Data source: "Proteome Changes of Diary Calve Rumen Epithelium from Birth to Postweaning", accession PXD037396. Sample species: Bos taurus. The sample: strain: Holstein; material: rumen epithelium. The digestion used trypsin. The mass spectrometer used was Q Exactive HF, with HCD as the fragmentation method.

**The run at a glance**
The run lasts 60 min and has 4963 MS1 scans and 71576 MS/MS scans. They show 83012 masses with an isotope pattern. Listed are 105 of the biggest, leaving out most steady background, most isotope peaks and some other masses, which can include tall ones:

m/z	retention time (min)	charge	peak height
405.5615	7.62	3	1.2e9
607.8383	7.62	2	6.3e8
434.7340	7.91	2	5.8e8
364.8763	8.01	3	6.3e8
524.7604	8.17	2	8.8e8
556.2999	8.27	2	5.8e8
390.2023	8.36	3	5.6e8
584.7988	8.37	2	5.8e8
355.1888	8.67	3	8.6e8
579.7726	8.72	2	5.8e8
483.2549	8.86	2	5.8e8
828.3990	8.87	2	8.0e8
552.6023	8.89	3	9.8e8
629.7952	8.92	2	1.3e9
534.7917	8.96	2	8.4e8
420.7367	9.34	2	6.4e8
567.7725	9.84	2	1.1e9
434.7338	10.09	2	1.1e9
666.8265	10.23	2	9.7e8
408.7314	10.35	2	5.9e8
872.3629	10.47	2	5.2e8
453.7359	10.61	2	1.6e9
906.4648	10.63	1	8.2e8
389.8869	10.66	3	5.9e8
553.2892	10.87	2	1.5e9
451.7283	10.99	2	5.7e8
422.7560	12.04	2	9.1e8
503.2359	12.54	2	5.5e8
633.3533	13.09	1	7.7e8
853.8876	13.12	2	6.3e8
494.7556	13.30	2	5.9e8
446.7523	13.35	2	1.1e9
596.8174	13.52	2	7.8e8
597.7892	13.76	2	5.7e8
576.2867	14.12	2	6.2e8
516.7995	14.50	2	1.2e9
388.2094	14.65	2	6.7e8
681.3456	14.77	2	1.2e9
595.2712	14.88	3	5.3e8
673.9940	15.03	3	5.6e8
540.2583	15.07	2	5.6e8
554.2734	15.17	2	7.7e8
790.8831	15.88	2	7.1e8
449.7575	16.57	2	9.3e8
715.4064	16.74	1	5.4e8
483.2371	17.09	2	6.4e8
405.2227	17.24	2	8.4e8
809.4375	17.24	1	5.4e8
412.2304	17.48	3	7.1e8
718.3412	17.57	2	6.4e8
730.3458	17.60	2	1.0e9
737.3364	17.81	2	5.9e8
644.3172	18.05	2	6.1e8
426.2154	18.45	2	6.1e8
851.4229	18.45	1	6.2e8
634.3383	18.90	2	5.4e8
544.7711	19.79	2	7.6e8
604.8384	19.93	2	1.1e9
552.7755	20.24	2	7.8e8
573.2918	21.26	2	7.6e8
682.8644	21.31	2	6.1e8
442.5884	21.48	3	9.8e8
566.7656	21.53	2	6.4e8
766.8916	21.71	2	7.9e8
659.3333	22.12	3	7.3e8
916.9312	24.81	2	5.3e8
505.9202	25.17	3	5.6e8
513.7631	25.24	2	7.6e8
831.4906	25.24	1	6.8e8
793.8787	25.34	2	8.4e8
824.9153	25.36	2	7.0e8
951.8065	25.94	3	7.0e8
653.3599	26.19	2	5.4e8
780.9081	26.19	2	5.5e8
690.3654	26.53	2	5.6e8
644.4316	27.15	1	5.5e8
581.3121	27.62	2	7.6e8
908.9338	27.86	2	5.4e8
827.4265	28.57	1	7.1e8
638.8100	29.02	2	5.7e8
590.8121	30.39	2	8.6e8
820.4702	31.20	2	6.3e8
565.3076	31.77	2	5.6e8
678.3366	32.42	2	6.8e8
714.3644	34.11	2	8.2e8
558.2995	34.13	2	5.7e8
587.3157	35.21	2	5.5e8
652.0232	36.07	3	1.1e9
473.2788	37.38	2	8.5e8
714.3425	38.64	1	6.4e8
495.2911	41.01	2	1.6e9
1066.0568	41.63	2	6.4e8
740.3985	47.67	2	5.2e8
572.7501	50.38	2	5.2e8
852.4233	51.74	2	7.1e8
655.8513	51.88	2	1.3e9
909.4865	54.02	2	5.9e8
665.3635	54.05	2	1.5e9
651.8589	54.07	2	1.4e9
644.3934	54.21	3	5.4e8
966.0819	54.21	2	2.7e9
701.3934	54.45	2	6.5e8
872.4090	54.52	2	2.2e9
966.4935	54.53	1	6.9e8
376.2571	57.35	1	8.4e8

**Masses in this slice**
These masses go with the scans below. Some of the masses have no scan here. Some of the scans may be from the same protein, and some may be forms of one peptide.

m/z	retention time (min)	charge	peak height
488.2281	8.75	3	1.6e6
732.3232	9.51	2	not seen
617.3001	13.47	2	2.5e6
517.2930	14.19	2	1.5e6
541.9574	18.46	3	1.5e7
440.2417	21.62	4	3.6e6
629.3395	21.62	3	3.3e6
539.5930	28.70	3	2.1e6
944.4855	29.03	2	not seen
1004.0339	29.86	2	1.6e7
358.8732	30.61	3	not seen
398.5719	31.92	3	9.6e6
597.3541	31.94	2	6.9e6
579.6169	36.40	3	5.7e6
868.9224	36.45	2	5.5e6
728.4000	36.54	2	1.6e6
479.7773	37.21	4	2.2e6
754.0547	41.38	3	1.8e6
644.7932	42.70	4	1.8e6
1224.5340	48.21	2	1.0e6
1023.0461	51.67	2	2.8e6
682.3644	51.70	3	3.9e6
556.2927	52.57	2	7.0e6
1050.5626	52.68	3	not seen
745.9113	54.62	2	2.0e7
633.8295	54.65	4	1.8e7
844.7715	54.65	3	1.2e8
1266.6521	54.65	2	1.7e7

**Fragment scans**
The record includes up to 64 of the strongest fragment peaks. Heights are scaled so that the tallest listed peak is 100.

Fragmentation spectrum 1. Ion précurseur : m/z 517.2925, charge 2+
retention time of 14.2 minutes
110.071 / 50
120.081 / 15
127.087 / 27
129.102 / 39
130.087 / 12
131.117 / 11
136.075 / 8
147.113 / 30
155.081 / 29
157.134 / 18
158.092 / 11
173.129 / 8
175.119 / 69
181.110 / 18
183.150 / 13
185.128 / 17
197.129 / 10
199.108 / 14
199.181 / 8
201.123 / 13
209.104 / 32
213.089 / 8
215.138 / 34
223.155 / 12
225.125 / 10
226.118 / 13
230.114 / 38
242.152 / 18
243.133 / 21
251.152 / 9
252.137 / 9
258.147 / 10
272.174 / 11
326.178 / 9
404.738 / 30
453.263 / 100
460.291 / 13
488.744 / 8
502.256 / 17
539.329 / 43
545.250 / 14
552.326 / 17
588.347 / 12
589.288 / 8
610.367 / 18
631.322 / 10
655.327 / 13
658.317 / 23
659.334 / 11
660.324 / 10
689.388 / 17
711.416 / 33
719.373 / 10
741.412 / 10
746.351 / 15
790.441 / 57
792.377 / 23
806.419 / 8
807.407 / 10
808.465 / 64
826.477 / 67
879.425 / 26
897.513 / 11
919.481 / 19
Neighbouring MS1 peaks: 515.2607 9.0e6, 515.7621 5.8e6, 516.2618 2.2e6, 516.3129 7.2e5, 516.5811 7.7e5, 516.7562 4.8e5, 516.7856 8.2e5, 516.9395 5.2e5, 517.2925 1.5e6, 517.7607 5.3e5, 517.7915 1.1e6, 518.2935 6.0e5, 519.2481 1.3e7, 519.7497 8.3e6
Putative peptide: GAPPTAPVPAR
Conf.: 0.99
Peak assignments: y1 = 175.119, y5 = 539.329, y6 = 610.367, y7 = 711.416, y8 = 808.465, y8²⁺ = 404.738, y9²⁺ = 453.263, b3 = 226.118, y1-NH3 = 158.092, y3-NH3 = 326.178

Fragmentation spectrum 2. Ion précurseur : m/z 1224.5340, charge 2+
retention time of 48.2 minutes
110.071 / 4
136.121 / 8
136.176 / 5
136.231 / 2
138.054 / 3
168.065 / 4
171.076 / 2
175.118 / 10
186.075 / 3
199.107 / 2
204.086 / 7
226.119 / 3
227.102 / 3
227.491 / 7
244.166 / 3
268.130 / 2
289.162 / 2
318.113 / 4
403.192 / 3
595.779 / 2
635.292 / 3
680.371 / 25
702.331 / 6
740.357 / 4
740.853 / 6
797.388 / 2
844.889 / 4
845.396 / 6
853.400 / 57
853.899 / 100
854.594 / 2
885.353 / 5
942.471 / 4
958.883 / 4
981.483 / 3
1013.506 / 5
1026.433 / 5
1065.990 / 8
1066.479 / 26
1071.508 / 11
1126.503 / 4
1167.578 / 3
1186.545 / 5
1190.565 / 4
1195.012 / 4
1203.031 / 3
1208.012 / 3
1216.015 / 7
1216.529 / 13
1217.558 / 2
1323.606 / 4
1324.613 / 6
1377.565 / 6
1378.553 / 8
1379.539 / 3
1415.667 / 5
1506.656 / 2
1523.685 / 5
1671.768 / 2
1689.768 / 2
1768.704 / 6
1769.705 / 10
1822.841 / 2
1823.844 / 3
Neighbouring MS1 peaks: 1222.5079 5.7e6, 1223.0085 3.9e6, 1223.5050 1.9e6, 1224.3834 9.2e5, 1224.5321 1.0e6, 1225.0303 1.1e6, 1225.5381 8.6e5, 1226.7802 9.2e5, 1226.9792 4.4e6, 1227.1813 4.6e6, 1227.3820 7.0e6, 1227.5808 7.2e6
Putative peptide: AMDFYDPERHDEFDFISGTR
Conf.: 0.90
Peak assignments: y1 = 175.118, y6 = 680.371, y8 = 942.471, y9 = 1071.508, y10 = 1186.545, y11 = 1323.606, y12²⁺ = 740.357, y14²⁺ = 853.400, y17²⁺ = 1065.990, b3 = 318.113, b11 = 1377.565, b14 = 1768.704, y4-NH3 = 403.192, y14-NH3²⁺ = 844.889, precursor-NH3²⁺ = 1216.015, int PERHD = 635.292, immonium H = 110.071, y12²⁺ isotope = 740.853, y14-NH3²⁺ isotope = 845.396, y14²⁺ isotope = 853.899, y11 isotope = 1324.613, b14 isotope = 1769.705

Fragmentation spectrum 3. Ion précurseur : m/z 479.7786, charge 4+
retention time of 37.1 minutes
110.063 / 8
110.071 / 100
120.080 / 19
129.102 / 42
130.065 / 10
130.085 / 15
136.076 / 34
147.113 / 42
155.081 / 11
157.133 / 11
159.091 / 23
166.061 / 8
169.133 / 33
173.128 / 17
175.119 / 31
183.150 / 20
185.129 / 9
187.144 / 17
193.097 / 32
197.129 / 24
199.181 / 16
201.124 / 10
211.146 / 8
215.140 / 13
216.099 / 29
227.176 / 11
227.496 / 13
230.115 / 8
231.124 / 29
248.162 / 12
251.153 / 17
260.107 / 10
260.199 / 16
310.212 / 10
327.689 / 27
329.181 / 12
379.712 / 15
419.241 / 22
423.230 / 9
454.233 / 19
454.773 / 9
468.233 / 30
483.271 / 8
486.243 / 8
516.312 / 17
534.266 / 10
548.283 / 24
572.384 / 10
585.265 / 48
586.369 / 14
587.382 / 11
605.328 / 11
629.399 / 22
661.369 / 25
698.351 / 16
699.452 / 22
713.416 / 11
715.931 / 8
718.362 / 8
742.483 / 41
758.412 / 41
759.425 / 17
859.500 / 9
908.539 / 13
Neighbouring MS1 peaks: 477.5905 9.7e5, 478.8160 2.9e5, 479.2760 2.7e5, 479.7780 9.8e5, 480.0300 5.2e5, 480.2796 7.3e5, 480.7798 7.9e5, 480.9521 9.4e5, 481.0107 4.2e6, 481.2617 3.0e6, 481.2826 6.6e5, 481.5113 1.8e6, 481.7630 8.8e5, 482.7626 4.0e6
Putative peptide: GYKHPVLLLHPLGGWTK
Conf.: 0.99
Peak assignments: y1 = 147.113, y2 = 248.162, y5 = 548.283, y6 = 661.369, y7 = 758.412, y7²⁺ = 379.712, y13²⁺ = 715.931, b4 = 486.243, b8 = 908.539, b8²⁺ = 454.773, b11³⁺ = 419.241, b13²⁺ = 713.416, y1-H2O = 129.102, y1-NH3 = 130.085, b4-H2O = 468.233, a2 = 193.097, int PVL = 310.212, immonium H = 110.071, immonium Y = 136.076, immonium W = 159.091

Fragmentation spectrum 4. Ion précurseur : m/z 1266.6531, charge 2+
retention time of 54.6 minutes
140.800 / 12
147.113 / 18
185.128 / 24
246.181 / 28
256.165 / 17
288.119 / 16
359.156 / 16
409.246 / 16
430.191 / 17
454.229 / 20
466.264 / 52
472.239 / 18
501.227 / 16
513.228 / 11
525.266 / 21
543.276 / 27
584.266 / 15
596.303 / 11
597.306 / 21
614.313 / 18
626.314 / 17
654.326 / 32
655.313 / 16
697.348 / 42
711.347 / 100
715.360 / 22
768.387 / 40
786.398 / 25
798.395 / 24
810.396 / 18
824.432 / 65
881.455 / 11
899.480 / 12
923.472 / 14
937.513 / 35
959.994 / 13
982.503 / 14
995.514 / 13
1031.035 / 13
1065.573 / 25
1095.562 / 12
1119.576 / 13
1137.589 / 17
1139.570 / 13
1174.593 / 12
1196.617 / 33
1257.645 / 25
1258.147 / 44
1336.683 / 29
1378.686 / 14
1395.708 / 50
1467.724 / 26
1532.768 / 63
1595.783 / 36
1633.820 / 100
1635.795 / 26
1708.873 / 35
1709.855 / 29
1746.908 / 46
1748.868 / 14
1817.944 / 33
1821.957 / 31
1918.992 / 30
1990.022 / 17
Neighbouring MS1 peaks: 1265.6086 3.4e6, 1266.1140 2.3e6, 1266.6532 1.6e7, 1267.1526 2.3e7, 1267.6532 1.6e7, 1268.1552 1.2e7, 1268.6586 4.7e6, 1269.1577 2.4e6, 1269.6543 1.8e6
Putative peptide: LAASEAATAITHQAMQILGGMGYVK
Conf.: 0.99
Peak assignments: y1 = 147.113, y2 = 246.181, y3 = 409.246, y4 = 466.264, y5 = 597.306, y6 = 654.326, y7 = 711.347, y8 = 824.432, y9 = 937.513, y10 = 1065.573, y11 = 1196.617, y13 = 1395.708, y14 = 1532.768, y15 = 1633.820, y16 = 1746.908, y17 = 1817.944, y18 = 1918.992, y18²⁺ = 959.994, y19 = 1990.022, y19²⁺ = 995.514, y20²⁺ = 1031.035, y21²⁺ = 1095.562, y23²⁺ = 1174.593, b2 = 185.128, b3 = 256.165, b5 = 472.239, b6 = 543.276, b7 = 614.313, b8 = 715.360, b9 = 786.398, b10 = 899.480, b12 = 1137.589, b14 = 1336.683, b15 = 1467.724, b16 = 1595.783, b16²⁺ = 798.395, b17 = 1708.873, b18 = 1821.957, y13-NH3 = 1378.686, b5-H2O = 454.229, b6-H2O = 525.266, b7-H2O = 596.303, b8-H2O = 697.348, b9-H2O = 768.387, b12-H2O = 1119.576, precursor-H2O²⁺ = 1257.645, precursor-NH3²⁺ = 1258.147, int ASE = 288.119, int AASE = 359.156

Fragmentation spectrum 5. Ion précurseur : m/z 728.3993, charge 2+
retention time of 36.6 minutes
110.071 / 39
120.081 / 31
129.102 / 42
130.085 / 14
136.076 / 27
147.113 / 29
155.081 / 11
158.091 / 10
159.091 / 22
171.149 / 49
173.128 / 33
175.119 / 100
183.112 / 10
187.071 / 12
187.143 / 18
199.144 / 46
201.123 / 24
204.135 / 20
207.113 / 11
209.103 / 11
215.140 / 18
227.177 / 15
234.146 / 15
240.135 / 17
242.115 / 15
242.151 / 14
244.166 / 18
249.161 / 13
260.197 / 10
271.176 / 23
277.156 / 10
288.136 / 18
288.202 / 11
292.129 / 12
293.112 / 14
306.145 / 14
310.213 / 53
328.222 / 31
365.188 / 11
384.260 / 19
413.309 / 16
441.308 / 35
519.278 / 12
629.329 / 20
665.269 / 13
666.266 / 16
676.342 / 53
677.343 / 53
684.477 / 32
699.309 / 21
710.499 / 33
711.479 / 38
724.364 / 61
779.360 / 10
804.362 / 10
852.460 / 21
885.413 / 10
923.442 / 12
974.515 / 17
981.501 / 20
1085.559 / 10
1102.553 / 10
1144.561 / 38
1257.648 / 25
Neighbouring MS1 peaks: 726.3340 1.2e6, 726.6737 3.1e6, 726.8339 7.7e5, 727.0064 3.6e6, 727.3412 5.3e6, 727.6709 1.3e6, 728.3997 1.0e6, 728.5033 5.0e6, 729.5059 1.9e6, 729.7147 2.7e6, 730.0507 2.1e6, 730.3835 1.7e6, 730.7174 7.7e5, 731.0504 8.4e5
Putative peptide: VVIYEKPFFEGK
Conf.: 0.99
Peak assignments: y1 = 147.113, y2 = 204.135, y6 = 724.364, y7 = 852.460, y8 = 981.501, y9 = 1144.561, y10 = 1257.648, y10²⁺ = 629.329, b2 = 199.144, y1-H2O = 129.102, y1-NH3 = 130.085, a2 = 171.149, immonium F = 120.081, immonium Y = 136.076

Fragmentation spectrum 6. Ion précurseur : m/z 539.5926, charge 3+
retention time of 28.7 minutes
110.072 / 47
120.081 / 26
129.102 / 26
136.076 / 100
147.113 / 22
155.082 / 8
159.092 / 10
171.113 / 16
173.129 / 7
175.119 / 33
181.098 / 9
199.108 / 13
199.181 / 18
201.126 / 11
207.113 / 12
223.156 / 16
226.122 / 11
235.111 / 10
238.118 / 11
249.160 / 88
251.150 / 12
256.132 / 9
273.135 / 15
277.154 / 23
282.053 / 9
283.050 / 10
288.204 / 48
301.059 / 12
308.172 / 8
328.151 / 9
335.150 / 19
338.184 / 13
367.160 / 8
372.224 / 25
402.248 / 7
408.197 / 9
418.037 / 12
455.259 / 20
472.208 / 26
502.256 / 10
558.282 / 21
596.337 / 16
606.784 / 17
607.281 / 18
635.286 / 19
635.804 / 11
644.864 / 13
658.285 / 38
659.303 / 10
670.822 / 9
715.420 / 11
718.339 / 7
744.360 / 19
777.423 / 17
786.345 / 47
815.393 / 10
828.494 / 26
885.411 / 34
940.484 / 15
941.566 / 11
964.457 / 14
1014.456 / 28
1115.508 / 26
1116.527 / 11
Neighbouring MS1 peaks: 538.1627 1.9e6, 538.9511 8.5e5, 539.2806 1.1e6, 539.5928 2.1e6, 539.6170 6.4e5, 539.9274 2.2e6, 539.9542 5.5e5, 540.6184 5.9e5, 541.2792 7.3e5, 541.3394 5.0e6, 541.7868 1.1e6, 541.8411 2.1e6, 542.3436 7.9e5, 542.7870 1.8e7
Putative peptide: LYAGPTEVQWHC[Carbamidomethyl]R
Conf.: 0.99
Peak assignments: y1 = 175.119, y2 = 335.150, y3 = 472.208, y4 = 658.285, y5 = 786.345, y6 = 885.411, y7 = 1014.456, y8 = 1115.508, y9²⁺ = 606.784, y10²⁺ = 635.286, y11²⁺ = 670.822, b2 = 277.154, b5 = 502.256, a2 = 249.160, int GP = 155.082, int PT-CO = 171.113, int PT-H2O = 181.098, int PT = 199.108, int PTE = 328.151, immonium H = 110.072, immonium Y = 136.076, immonium W = 159.092, y9²⁺ isotope = 607.281

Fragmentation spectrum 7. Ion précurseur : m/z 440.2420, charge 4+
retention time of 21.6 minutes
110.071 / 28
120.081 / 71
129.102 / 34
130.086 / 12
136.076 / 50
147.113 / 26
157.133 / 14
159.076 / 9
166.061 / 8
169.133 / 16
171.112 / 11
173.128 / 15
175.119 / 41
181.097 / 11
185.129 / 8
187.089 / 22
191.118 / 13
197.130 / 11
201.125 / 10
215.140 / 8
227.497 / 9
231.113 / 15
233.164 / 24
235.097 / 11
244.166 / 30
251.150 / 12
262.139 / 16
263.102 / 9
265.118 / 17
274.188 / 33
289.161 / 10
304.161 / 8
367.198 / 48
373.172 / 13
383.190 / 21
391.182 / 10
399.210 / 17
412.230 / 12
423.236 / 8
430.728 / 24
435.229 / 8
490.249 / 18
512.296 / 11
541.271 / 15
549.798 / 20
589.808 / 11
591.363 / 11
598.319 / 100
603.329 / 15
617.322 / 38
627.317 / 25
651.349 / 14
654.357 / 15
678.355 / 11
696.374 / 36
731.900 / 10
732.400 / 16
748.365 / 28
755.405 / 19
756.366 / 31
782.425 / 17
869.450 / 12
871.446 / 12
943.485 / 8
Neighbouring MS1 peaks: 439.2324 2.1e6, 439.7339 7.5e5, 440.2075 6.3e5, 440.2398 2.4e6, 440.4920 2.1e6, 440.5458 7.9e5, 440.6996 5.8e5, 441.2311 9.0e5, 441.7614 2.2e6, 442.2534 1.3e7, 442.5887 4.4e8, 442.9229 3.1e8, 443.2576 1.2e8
Putative peptide: PPTAPVPARPVSFHER
Conf.: 0.99
Peak assignments: y1 = 175.119, y2 = 304.161, y7 = 871.446, y9²⁺ = 549.798, y10²⁺ = 598.319, y10³⁺ = 399.210, y12²⁺ = 696.374, y13²⁺ = 731.900, y14²⁺ = 782.425, b4 = 367.198, y10-NH3²⁺ = 589.808, immonium H = 110.071, immonium F = 120.081, y13²⁺ isotope = 732.400

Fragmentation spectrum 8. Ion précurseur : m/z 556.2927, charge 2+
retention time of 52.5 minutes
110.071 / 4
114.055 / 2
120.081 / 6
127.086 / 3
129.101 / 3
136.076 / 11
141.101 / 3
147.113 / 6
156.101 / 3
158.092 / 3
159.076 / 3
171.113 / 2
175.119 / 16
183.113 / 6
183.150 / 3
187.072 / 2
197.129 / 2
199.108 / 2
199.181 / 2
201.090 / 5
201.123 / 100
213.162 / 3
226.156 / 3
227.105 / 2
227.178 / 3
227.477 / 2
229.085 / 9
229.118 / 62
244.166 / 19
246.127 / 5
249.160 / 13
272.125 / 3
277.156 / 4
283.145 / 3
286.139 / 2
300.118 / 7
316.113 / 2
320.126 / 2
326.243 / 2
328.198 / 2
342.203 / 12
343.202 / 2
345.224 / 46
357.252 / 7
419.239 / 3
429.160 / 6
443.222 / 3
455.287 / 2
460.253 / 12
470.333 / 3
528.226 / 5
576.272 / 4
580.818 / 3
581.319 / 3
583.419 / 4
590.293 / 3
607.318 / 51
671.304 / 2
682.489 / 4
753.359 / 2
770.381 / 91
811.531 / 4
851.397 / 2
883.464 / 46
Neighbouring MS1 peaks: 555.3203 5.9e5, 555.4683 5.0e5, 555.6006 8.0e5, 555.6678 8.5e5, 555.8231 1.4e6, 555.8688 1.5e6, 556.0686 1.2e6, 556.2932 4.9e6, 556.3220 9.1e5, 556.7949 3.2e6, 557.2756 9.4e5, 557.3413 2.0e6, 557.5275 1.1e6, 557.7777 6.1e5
Putative peptide: DLLYFDGLR
Conf.: 0.99
Peak assignments: y1 = 175.119, y3 = 345.224, y4 = 460.253, y5 = 607.318, y6 = 770.381, y7 = 883.464, b2 = 229.118, b3 = 342.203, y1-NH3 = 158.092, y3-NH3 = 328.198, y4-NH3 = 443.222, y5-NH3 = 590.293, y6-NH3 = 753.359, a2 = 201.123, int GL = 171.113, int LY-CO = 249.160, int LY = 277.156, int DGL = 286.139, int FDG = 320.126, immonium F = 120.081, immonium Y = 136.076

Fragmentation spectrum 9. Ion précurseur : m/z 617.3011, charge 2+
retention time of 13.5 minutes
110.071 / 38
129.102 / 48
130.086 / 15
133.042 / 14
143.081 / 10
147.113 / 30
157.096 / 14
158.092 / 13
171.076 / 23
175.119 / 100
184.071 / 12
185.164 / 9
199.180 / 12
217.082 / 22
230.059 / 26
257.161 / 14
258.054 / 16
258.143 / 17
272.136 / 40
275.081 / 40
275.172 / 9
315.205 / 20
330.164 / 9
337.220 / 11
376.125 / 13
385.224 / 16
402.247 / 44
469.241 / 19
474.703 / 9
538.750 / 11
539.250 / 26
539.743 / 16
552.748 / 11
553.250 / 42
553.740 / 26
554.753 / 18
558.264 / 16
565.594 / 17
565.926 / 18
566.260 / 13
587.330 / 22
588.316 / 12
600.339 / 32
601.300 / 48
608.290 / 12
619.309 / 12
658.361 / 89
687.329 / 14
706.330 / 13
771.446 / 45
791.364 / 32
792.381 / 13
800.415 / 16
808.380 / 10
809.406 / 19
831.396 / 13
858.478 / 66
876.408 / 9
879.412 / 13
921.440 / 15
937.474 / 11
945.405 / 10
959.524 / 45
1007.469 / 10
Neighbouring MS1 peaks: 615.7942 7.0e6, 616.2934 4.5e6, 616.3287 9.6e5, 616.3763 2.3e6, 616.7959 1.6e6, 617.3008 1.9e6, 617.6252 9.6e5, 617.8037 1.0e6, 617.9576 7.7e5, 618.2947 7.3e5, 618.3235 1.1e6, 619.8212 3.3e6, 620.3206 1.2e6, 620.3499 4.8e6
Putative peptide: C[Carbamidomethyl]NTSIANQAVR
Conf.: 0.99
Peak assignments: y1 = 175.119, y5 = 587.330, y6 = 658.361, y7 = 771.446, y8 = 858.478, y9 = 959.524, b2 = 275.081, b3 = 376.125, y1-NH3 = 158.092, y2-NH3 = 257.161, b2-NH3 = 258.054, a1 = 133.042

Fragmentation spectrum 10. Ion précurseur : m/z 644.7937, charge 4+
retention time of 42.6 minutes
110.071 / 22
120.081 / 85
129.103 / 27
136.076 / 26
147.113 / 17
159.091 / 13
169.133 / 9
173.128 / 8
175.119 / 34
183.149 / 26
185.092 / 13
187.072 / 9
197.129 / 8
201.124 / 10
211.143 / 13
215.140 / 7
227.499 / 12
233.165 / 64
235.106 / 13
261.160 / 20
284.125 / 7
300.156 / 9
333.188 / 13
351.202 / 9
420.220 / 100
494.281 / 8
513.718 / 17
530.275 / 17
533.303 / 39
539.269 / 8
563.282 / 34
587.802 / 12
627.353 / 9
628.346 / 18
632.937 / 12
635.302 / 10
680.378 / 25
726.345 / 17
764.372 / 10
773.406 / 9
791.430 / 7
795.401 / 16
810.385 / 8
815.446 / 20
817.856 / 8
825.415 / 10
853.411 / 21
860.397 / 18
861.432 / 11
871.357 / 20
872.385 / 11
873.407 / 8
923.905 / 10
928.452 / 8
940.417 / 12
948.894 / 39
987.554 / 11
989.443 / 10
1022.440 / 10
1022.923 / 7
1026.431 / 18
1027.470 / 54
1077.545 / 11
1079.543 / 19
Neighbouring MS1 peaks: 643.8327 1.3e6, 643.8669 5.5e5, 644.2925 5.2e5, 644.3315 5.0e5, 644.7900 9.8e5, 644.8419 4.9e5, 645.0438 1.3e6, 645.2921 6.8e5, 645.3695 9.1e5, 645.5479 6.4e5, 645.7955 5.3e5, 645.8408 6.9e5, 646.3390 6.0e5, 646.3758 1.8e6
Relative to scan 2, the neutral mass is about 128.09 Da heavier. Shared peaks include that scan's y1, y6 and y14²⁺.
Putative peptide: KAMDFYDPERHDEFDFISGTR
Conf.: 0.90
Peak assignments: y1 = 175.119, y3 = 333.188, y4 = 420.220, y5 = 533.303, y6 = 680.378, y7 = 795.401, y14²⁺ = 853.411, b7 = 871.357, b13²⁺ = 817.856, b15²⁺ = 948.894, b15³⁺ = 632.937, b16²⁺ = 1022.440, immonium H = 110.071, immonium F = 120.081, immonium Y = 136.076

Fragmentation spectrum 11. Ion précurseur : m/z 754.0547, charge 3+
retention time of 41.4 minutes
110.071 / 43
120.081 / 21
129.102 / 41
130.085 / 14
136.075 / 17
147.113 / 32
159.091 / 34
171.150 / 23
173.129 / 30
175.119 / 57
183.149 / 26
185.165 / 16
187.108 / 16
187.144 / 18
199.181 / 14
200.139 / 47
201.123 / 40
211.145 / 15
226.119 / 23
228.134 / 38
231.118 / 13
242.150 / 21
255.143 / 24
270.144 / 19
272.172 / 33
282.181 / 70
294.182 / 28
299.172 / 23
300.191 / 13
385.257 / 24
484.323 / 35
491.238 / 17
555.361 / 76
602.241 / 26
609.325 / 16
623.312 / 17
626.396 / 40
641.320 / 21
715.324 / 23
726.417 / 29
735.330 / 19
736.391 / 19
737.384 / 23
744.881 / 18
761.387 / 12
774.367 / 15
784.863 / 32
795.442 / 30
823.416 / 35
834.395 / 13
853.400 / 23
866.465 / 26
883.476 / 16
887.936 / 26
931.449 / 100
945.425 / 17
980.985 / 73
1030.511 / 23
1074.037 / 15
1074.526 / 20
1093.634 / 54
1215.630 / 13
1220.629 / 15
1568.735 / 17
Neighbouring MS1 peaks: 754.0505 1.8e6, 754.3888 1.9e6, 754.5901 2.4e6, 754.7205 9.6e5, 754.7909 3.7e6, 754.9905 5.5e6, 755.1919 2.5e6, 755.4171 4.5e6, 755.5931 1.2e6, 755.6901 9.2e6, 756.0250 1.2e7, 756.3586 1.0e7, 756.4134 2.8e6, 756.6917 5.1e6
Putative peptide: LSVVSEGESHLLREDSEVFK
Conf.: 0.99
Peak assignments: y1 = 147.113, y2 = 294.182, y5 = 609.325, y7 = 853.400, y14²⁺ = 823.416, y15²⁺ = 887.936, y16²⁺ = 931.449, y17²⁺ = 980.985, y18²⁺ = 1030.511, y19²⁺ = 1074.037, b2 = 201.123, b3 = 300.191, y1-H2O = 129.102, y1-NH3 = 130.085, b3-H2O = 282.181, a2 = 173.129, immonium H = 110.071, immonium F = 120.081

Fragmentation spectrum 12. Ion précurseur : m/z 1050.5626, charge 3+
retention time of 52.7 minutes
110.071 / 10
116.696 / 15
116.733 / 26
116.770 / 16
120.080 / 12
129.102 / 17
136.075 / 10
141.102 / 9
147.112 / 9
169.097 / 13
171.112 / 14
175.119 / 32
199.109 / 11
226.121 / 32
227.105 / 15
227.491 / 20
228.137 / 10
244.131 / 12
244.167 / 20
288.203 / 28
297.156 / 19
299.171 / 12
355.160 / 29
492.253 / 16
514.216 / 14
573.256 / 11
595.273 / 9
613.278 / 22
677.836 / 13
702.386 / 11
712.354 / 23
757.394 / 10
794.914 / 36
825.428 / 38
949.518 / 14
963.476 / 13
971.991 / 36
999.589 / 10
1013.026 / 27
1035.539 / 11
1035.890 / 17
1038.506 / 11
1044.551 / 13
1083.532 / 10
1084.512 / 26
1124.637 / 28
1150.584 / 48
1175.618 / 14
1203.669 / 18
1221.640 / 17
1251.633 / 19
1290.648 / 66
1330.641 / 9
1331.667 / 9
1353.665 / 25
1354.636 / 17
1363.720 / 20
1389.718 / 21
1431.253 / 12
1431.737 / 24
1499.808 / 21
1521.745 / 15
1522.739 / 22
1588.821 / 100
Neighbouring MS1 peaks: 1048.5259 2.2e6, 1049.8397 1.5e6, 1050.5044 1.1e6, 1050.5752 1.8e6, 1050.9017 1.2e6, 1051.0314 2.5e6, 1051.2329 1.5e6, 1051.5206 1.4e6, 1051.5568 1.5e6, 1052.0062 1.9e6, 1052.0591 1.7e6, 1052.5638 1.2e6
Putative peptide: VLTLSERPLDFLDLERPAPTPQNEEIR at M+1
Conf.: 0.90
Peak assignments: y1 = 175.119, y2 = 288.203, y9 = 1083.532, y11 = 1251.633, y14²⁺ = 825.428, y17²⁺ = 1013.026, y20²⁺ = 1175.618, b10 = 1124.637, b13 = 1499.808, b16²⁺ = 949.518, b25²⁺ = 1431.253, y12-H2O = 1389.718, precursor-NH3³⁺ = 1044.551, immonium F = 120.080

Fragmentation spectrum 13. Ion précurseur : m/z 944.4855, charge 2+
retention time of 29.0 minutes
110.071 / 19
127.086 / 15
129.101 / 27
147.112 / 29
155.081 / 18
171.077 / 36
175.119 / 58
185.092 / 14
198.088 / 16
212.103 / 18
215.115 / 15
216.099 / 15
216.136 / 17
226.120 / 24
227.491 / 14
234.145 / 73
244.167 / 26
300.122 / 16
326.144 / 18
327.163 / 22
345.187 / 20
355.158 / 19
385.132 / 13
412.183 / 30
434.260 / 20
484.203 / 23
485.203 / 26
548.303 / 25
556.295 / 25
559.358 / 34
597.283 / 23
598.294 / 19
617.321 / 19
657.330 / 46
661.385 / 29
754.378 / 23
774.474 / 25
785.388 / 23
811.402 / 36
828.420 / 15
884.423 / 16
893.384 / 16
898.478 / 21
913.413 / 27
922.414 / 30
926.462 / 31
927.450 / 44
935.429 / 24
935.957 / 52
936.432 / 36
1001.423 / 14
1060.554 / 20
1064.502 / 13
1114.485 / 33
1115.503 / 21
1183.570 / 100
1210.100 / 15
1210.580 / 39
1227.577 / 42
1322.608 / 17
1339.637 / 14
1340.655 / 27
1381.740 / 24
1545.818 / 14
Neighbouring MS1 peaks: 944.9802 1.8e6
Putative peptide: GGTQYDQNHLILNTVSK
Conf.: 0.99
Peak assignments: y1 = 147.112, y2 = 234.145, y4 = 434.260, y5 = 548.303, y6 = 661.385, y7 = 774.474, y12 = 1381.740, b3 = 216.099, b10 = 1114.485, b11 = 1227.577, b12 = 1340.655, y1-H2O = 129.101, y2-H2O = 216.136, y14-NH3²⁺ = 828.420, b3-H2O = 198.088, b4-H2O = 326.144, precursor-NH3²⁺ = 935.957, immonium H = 110.071

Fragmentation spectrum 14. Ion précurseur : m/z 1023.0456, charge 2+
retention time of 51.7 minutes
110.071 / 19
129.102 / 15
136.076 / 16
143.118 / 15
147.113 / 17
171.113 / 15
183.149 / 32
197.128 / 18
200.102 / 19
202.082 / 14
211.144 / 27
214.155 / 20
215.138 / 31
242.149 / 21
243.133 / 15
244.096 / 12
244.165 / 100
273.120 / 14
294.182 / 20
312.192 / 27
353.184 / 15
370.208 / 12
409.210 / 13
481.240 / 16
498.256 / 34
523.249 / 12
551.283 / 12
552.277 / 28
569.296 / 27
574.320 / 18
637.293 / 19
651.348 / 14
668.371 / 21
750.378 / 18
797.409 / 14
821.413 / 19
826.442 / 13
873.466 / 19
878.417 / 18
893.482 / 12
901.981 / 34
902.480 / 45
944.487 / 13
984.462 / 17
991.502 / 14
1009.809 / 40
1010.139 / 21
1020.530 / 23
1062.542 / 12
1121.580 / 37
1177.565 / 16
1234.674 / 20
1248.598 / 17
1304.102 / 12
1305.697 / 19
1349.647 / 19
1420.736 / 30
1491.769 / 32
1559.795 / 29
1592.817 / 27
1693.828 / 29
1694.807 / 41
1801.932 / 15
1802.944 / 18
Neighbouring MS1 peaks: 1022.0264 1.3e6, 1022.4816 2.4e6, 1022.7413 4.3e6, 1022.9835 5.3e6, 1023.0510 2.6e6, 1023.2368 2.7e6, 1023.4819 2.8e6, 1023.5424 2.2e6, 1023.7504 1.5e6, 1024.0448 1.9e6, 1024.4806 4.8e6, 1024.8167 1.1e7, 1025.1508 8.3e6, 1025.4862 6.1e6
Putative peptide: ELPLTADALTFAEVSKDPK
Conf.: 0.99
Peak assignments: y1 = 147.113, y2 = 244.165, y5 = 574.320, y8 = 873.466, y9 = 1020.530, y10 = 1121.580, y11 = 1234.674, y12 = 1305.697, y13 = 1420.736, y14 = 1491.769, y15 = 1592.817, y17 = 1802.944, y17²⁺ = 901.981, b2 = 243.133, b17 = 1801.932, y1-H2O = 129.102, y17-NH3²⁺ = 893.482, a2 = 215.138, a3 = 312.192, int PLTAD = 498.256, int PLTADA = 569.296, y17²⁺ isotope = 902.480

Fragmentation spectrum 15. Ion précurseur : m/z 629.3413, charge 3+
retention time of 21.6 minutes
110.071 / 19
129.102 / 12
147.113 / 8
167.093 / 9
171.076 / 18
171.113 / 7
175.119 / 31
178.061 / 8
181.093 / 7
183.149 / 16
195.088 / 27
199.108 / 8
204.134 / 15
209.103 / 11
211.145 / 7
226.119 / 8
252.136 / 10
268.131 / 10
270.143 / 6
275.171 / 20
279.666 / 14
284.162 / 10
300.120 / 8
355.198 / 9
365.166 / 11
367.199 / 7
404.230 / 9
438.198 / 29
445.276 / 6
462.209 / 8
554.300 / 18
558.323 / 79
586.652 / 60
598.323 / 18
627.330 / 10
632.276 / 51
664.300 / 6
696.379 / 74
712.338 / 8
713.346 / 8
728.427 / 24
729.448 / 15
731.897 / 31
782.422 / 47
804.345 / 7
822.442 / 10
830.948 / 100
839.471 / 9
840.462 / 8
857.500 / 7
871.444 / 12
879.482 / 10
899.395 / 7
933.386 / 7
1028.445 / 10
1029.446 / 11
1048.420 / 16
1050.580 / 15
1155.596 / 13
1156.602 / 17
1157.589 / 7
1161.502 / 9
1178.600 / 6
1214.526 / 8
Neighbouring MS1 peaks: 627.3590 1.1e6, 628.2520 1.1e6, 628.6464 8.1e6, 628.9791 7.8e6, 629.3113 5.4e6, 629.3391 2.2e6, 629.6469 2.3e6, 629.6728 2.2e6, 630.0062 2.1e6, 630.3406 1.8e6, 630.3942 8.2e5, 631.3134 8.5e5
Compared with scan 7, this peptide measures about 128.06 Da heavier. The two peak together, so the shorter may have broken off the longer in the ion source. Recurring here: scan 7's y1, y7, y10²⁺, y12²⁺, y13²⁺ and y14²⁺.
Putative peptide: GAPPTAPVPARPVSFHER
Conf.: 0.90
Peak assignments: y1 = 175.119, y7 = 871.444, y10²⁺ = 598.323, y12²⁺ = 696.379, y13²⁺ = 731.897, y14²⁺ = 782.422, y15²⁺ = 830.948, y15³⁺ = 554.300, y16²⁺ = 879.482, y16³⁺ = 586.652, b3 = 226.119, y10-NH3 = 1178.600, y15-NH3²⁺ = 822.442, int PTA-H2O = 252.136, int PTA = 270.143, int PVS = 284.162, int APPT = 367.199, immonium H = 110.071

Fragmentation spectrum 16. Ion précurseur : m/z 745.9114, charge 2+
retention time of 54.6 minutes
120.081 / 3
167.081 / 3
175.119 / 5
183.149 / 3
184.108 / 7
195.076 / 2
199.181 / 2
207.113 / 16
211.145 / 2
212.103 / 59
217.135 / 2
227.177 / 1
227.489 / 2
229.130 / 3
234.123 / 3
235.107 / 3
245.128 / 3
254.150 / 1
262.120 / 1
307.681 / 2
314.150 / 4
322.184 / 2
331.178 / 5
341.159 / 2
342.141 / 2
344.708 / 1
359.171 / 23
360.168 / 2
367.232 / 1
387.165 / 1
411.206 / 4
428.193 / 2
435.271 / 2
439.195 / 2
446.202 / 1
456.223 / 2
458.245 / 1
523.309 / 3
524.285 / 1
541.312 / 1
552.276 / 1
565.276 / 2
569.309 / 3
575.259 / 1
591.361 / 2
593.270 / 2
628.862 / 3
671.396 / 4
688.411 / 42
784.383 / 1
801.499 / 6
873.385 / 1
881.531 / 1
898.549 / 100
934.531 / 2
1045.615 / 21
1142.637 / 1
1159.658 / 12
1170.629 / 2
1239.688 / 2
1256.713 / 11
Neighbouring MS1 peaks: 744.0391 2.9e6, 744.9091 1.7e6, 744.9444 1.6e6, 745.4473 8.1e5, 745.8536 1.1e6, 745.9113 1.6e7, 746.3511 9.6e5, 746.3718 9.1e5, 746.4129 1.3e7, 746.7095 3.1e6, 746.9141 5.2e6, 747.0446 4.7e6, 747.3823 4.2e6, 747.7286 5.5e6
Putative peptide: SFPNFPIPGVLFR
Conf.: 0.99
Peak assignments: y1 = 175.119, y2 = 322.184, y3 = 435.271, y5 = 591.361, y6 = 688.411, y6²⁺ = 344.708, y7 = 801.499, y8 = 898.549, y9 = 1045.615, y9²⁺ = 523.309, y10 = 1159.658, y11 = 1256.713, y11²⁺ = 628.862, b2 = 235.107, b4 = 446.202, b5 = 593.270, y8-NH3 = 881.531, y10-NH3 = 1142.637, y11-NH3 = 1239.688, b3-H2O = 314.150, b4-H2O = 428.193, b5-H2O = 575.259, a2 = 207.113, a5 = 565.276, int PI-CO = 183.149, int PN-CO = 184.108, int PI = 211.145, int PN = 212.103, int NF-CO = 234.123, int FP = 245.128, int PGV = 254.150, int NF = 262.120, int FPN = 359.171, int IPGV = 367.232, int PNFP = 456.223, int PNFPI = 569.309, immonium F = 120.081

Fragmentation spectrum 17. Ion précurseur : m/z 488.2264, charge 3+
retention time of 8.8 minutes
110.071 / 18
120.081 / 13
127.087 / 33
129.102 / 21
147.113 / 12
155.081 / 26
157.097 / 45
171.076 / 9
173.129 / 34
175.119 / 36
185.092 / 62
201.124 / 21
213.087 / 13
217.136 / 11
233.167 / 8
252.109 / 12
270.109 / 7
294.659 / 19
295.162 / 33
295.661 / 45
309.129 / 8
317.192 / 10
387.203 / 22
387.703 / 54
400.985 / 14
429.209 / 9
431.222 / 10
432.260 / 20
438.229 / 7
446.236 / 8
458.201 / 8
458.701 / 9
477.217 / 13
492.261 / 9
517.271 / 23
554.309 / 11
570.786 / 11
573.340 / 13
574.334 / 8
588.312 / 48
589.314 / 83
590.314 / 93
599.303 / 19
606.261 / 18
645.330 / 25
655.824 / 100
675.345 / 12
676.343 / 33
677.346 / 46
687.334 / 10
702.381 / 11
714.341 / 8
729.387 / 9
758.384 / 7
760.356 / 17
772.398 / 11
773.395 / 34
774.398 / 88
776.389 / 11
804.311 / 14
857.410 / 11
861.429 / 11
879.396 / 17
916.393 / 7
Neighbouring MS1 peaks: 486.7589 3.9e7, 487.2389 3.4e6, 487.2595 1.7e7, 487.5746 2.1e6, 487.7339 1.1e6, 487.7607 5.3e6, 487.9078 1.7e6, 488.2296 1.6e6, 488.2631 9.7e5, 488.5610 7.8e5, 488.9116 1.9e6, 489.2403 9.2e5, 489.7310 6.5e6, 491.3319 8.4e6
Putative peptide: HNGPAEPDGAAEAAR
Conf.: 0.99
Peak assignments: y1 = 175.119, y3 = 317.192, y4 = 446.236, y5 = 517.271, y6 = 588.312, y6²⁺ = 294.659, y7 = 645.330, y8 = 760.356, y9 = 857.410, y9²⁺ = 429.209, b2 = 252.109, b3 = 309.129, b5 = 477.217, b6 = 606.261, immonium H = 110.071

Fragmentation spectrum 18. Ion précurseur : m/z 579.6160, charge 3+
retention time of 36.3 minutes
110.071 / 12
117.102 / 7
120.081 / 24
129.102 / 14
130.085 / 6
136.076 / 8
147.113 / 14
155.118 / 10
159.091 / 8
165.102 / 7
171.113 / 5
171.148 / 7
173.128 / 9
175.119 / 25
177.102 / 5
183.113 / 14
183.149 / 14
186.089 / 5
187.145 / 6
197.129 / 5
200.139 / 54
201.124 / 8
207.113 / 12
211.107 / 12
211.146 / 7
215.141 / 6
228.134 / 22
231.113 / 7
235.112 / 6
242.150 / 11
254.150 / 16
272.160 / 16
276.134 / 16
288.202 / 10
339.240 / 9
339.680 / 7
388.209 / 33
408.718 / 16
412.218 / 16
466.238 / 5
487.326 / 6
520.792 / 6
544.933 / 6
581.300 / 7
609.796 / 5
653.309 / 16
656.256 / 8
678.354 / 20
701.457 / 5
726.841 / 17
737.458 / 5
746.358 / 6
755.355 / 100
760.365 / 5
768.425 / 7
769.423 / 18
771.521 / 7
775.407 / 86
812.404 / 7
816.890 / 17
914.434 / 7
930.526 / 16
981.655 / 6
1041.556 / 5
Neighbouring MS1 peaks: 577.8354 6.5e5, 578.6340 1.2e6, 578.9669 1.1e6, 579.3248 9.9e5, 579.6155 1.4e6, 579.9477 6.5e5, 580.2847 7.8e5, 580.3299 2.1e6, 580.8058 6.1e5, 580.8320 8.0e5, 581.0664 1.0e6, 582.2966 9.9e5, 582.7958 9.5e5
Putative peptide: NLGFSTWDREENIR
Conf.: 0.99
Peak assignments: y1 = 175.119, y2 = 288.202, y6²⁺ = 408.718, y7²⁺ = 466.238, y9²⁺ = 609.796, y10²⁺ = 653.309, y11²⁺ = 726.841, y12²⁺ = 755.355, b2 = 228.134, y7-NH3 = 914.434, y12-H2O²⁺ = 746.358, b2-NH3 = 211.107, a2 = 200.139, immonium F = 120.081, immonium W = 159.091

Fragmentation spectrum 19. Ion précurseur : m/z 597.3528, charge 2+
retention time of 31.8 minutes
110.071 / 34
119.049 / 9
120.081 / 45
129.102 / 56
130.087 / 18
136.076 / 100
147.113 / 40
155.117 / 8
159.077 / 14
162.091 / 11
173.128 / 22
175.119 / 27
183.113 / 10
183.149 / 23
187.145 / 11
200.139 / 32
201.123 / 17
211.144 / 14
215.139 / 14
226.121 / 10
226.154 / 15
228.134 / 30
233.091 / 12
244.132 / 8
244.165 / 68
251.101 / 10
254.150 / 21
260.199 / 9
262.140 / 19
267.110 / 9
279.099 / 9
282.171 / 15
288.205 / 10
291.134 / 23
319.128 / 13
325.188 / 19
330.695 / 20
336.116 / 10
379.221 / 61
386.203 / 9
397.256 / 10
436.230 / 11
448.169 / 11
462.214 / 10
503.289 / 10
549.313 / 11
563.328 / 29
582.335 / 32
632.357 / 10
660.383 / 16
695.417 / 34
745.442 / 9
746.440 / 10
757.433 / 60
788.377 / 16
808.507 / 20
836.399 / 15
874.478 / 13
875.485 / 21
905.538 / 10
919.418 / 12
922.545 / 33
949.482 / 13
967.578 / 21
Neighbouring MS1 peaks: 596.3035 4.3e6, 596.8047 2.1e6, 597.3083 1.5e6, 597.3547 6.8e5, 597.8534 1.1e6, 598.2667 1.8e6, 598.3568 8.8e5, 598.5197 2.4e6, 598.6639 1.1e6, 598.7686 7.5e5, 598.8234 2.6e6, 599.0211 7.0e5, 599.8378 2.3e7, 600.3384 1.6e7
Putative peptide: ASINLLANHLK
Conf.: 0.99
Peak assignments: y1 = 147.113, y2 = 260.199, y3 = 397.256, y5 = 582.335, y6 = 695.417, y7 = 808.507, y8 = 922.545, b2 = 159.077, b4 = 386.203, y1-H2O = 129.102, y1-NH3 = 130.087, y8-NH3 = 905.538, b3-H2O = 254.150, a3 = 244.165, int LANH = 436.230, immonium H = 110.071

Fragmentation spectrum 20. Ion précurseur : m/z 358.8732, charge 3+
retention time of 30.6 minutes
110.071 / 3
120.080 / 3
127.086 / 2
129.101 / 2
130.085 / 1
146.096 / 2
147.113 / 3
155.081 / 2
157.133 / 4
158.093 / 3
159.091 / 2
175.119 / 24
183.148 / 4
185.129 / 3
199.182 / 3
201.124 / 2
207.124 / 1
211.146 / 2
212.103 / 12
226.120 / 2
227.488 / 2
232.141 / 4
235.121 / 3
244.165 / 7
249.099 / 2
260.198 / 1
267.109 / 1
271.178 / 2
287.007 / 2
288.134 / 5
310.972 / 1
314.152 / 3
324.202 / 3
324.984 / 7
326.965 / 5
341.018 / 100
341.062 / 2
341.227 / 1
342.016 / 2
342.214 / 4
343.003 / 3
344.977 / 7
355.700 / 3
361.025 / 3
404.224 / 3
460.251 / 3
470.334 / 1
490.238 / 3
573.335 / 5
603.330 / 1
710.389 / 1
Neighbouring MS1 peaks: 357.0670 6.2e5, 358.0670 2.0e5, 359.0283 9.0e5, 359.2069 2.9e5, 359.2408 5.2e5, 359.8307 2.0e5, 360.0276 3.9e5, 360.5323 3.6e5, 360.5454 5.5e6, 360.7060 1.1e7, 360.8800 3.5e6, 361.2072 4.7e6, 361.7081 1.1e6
Putative peptide: GPLPHLLDGR
Conf.: 0.99
Peak assignments: y1 = 175.119, y2 = 232.141, y4 = 460.251, y5 = 573.335, y6 = 710.389, y6²⁺ = 355.700, y7²⁺ = 404.224, b2 = 155.081, y1-NH3 = 158.093, a2 = 127.086, immonium H = 110.071

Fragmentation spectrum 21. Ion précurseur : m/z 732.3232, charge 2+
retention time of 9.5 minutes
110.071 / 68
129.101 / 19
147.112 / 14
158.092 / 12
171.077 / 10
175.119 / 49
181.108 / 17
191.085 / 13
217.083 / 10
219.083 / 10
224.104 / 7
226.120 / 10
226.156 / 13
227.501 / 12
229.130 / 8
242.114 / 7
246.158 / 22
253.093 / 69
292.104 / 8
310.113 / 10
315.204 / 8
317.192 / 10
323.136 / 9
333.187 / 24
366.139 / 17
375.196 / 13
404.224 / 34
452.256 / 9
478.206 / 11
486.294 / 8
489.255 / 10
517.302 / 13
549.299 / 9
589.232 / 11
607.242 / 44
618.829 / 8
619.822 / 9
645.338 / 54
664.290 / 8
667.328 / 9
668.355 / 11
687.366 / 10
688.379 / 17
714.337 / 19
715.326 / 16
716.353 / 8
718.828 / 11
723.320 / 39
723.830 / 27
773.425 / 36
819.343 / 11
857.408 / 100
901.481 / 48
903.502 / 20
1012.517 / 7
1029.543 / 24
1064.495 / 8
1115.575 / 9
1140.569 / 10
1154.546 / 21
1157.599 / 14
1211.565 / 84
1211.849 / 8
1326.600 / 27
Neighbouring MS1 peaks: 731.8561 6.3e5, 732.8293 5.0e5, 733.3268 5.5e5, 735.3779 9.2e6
Compared with scan 17, this peptide measures about 0.97 Da heavier. Shared peaks include scan 17's y1, y3, y7 and y9. Shifted by that mass: scan 17's b6 to 607.242.
Putative peptide: HN[Deamidated]GPAEPDGAAEAAR
Conf.: 0.99
Peak assignments: y1 = 175.119, y2 = 246.158, y3 = 317.192, y7 = 645.338, y9 = 857.408, y12 = 1154.546, y13 = 1211.565, y14 = 1326.600, b2 = 253.093, b3 = 310.113, b5 = 478.206, b6 = 607.242, b8 = 819.343, y1-NH3 = 158.092, y2-NH3 = 229.130, b3-H2O = 292.104, b6-H2O = 589.232, precursor-H2O²⁺ = 723.320, precursor-NH3²⁺ = 723.830, int GPA = 226.120, immonium H = 110.071

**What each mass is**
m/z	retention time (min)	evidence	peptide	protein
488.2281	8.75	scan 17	HNGPAEPDGAAEAAR	PKP3
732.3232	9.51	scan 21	HN[Deamidated]GPAEPDGAAEAAR	PKP3
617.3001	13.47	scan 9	C[Carbamidomethyl]NTSIANQAVR	PDLIM2
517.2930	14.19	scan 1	GAPPTAPVPAR	PKP3
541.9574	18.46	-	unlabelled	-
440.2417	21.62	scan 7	PPTAPVPARPVSFHER	PKP3
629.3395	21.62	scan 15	GAPPTAPVPARPVSFHER	PKP3
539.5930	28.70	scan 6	LYAGPTEVQWHC[Carbamidomethyl]R	PAPSS2
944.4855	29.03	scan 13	GGTQYDQNHLILNTVSK	CRYBG1
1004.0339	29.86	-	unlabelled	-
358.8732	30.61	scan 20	GPLPHLLDGR	CRYBG1
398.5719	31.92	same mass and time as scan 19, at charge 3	ASINLLANHLK	APRT
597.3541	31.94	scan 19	ASINLLANHLK	APRT
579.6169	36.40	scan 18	NLGFSTWDREENIR	PAPSS2
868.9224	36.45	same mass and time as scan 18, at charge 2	NLGFSTWDREENIR	PAPSS2
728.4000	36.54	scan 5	VVIYEKPFFEGK	CRYBG1
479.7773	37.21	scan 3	GYKHPVLLLHPLGGWTK	PAPSS2
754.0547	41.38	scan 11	LSVVSEGESHLLREDSEVFK	PDLIM2
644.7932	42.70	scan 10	KAMDFYDPERHDEFDFISGTR	PAPSS2
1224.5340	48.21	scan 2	AMDFYDPERHDEFDFISGTR	PAPSS2
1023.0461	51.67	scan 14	ELPLTADALTFAEVSKDPK	PKP3
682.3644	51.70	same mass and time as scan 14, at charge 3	ELPLTADALTFAEVSKDPK	PKP3
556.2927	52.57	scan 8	DLLYFDGLR	PKP3
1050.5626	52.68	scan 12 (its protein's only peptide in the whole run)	VLTLSERPLDFLDLERPAPTPQNEEIR at M+1	MFF (rests on one peptide)
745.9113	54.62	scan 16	SFPNFPIPGVLFR	APRT
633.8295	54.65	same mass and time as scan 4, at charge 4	LAASEAATAITHQAMQILGGMGYVK	ACADS
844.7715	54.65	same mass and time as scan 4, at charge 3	LAASEAATAITHQAMQILGGMGYVK	ACADS
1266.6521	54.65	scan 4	LAASEAATAITHQAMQILGGMGYVK	ACADS

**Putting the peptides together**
- Scans 1, 7, 8, 14, 15, 17 and 21: 6 peptides of Plakophilin-3 (PKP3, Q08DQ0). These scans cover residues 63-77, 149-166, 575-593 and 734-742 of its 793 residues.
- Scans 2, 3, 6, 10 and 18: 5 peptides of 3'-phosphoadenosine 5'-phosphosulfate synthase 2 (PAPSS2, A0AAA9SQ55). These scans cover residues 89-102, 439-455, 492-504 and 566-586 of its 621 residues.
- Scans 5, 13 and 20: 3 peptides of Crystallin beta-gamma domain containing 1 (CRYBG1, A0A3Q1MCW7). These scans cover residues 586-595, 1617-1628 and 2090-2106 of its 2118 residues.
- Scans 9 and 11: 2 peptides of PDZ and LIM domain protein 2 (PDLIM2, Q3T0C8). These scans cover residues 201-220 and 285-295 of its 348 residues.
- Scans 16 and 19: 2 peptides of Adenine phosphoribosyltransferase (APRT, Q56JW4). These scans cover residues 15-27 and 41-51 of its 180 residues.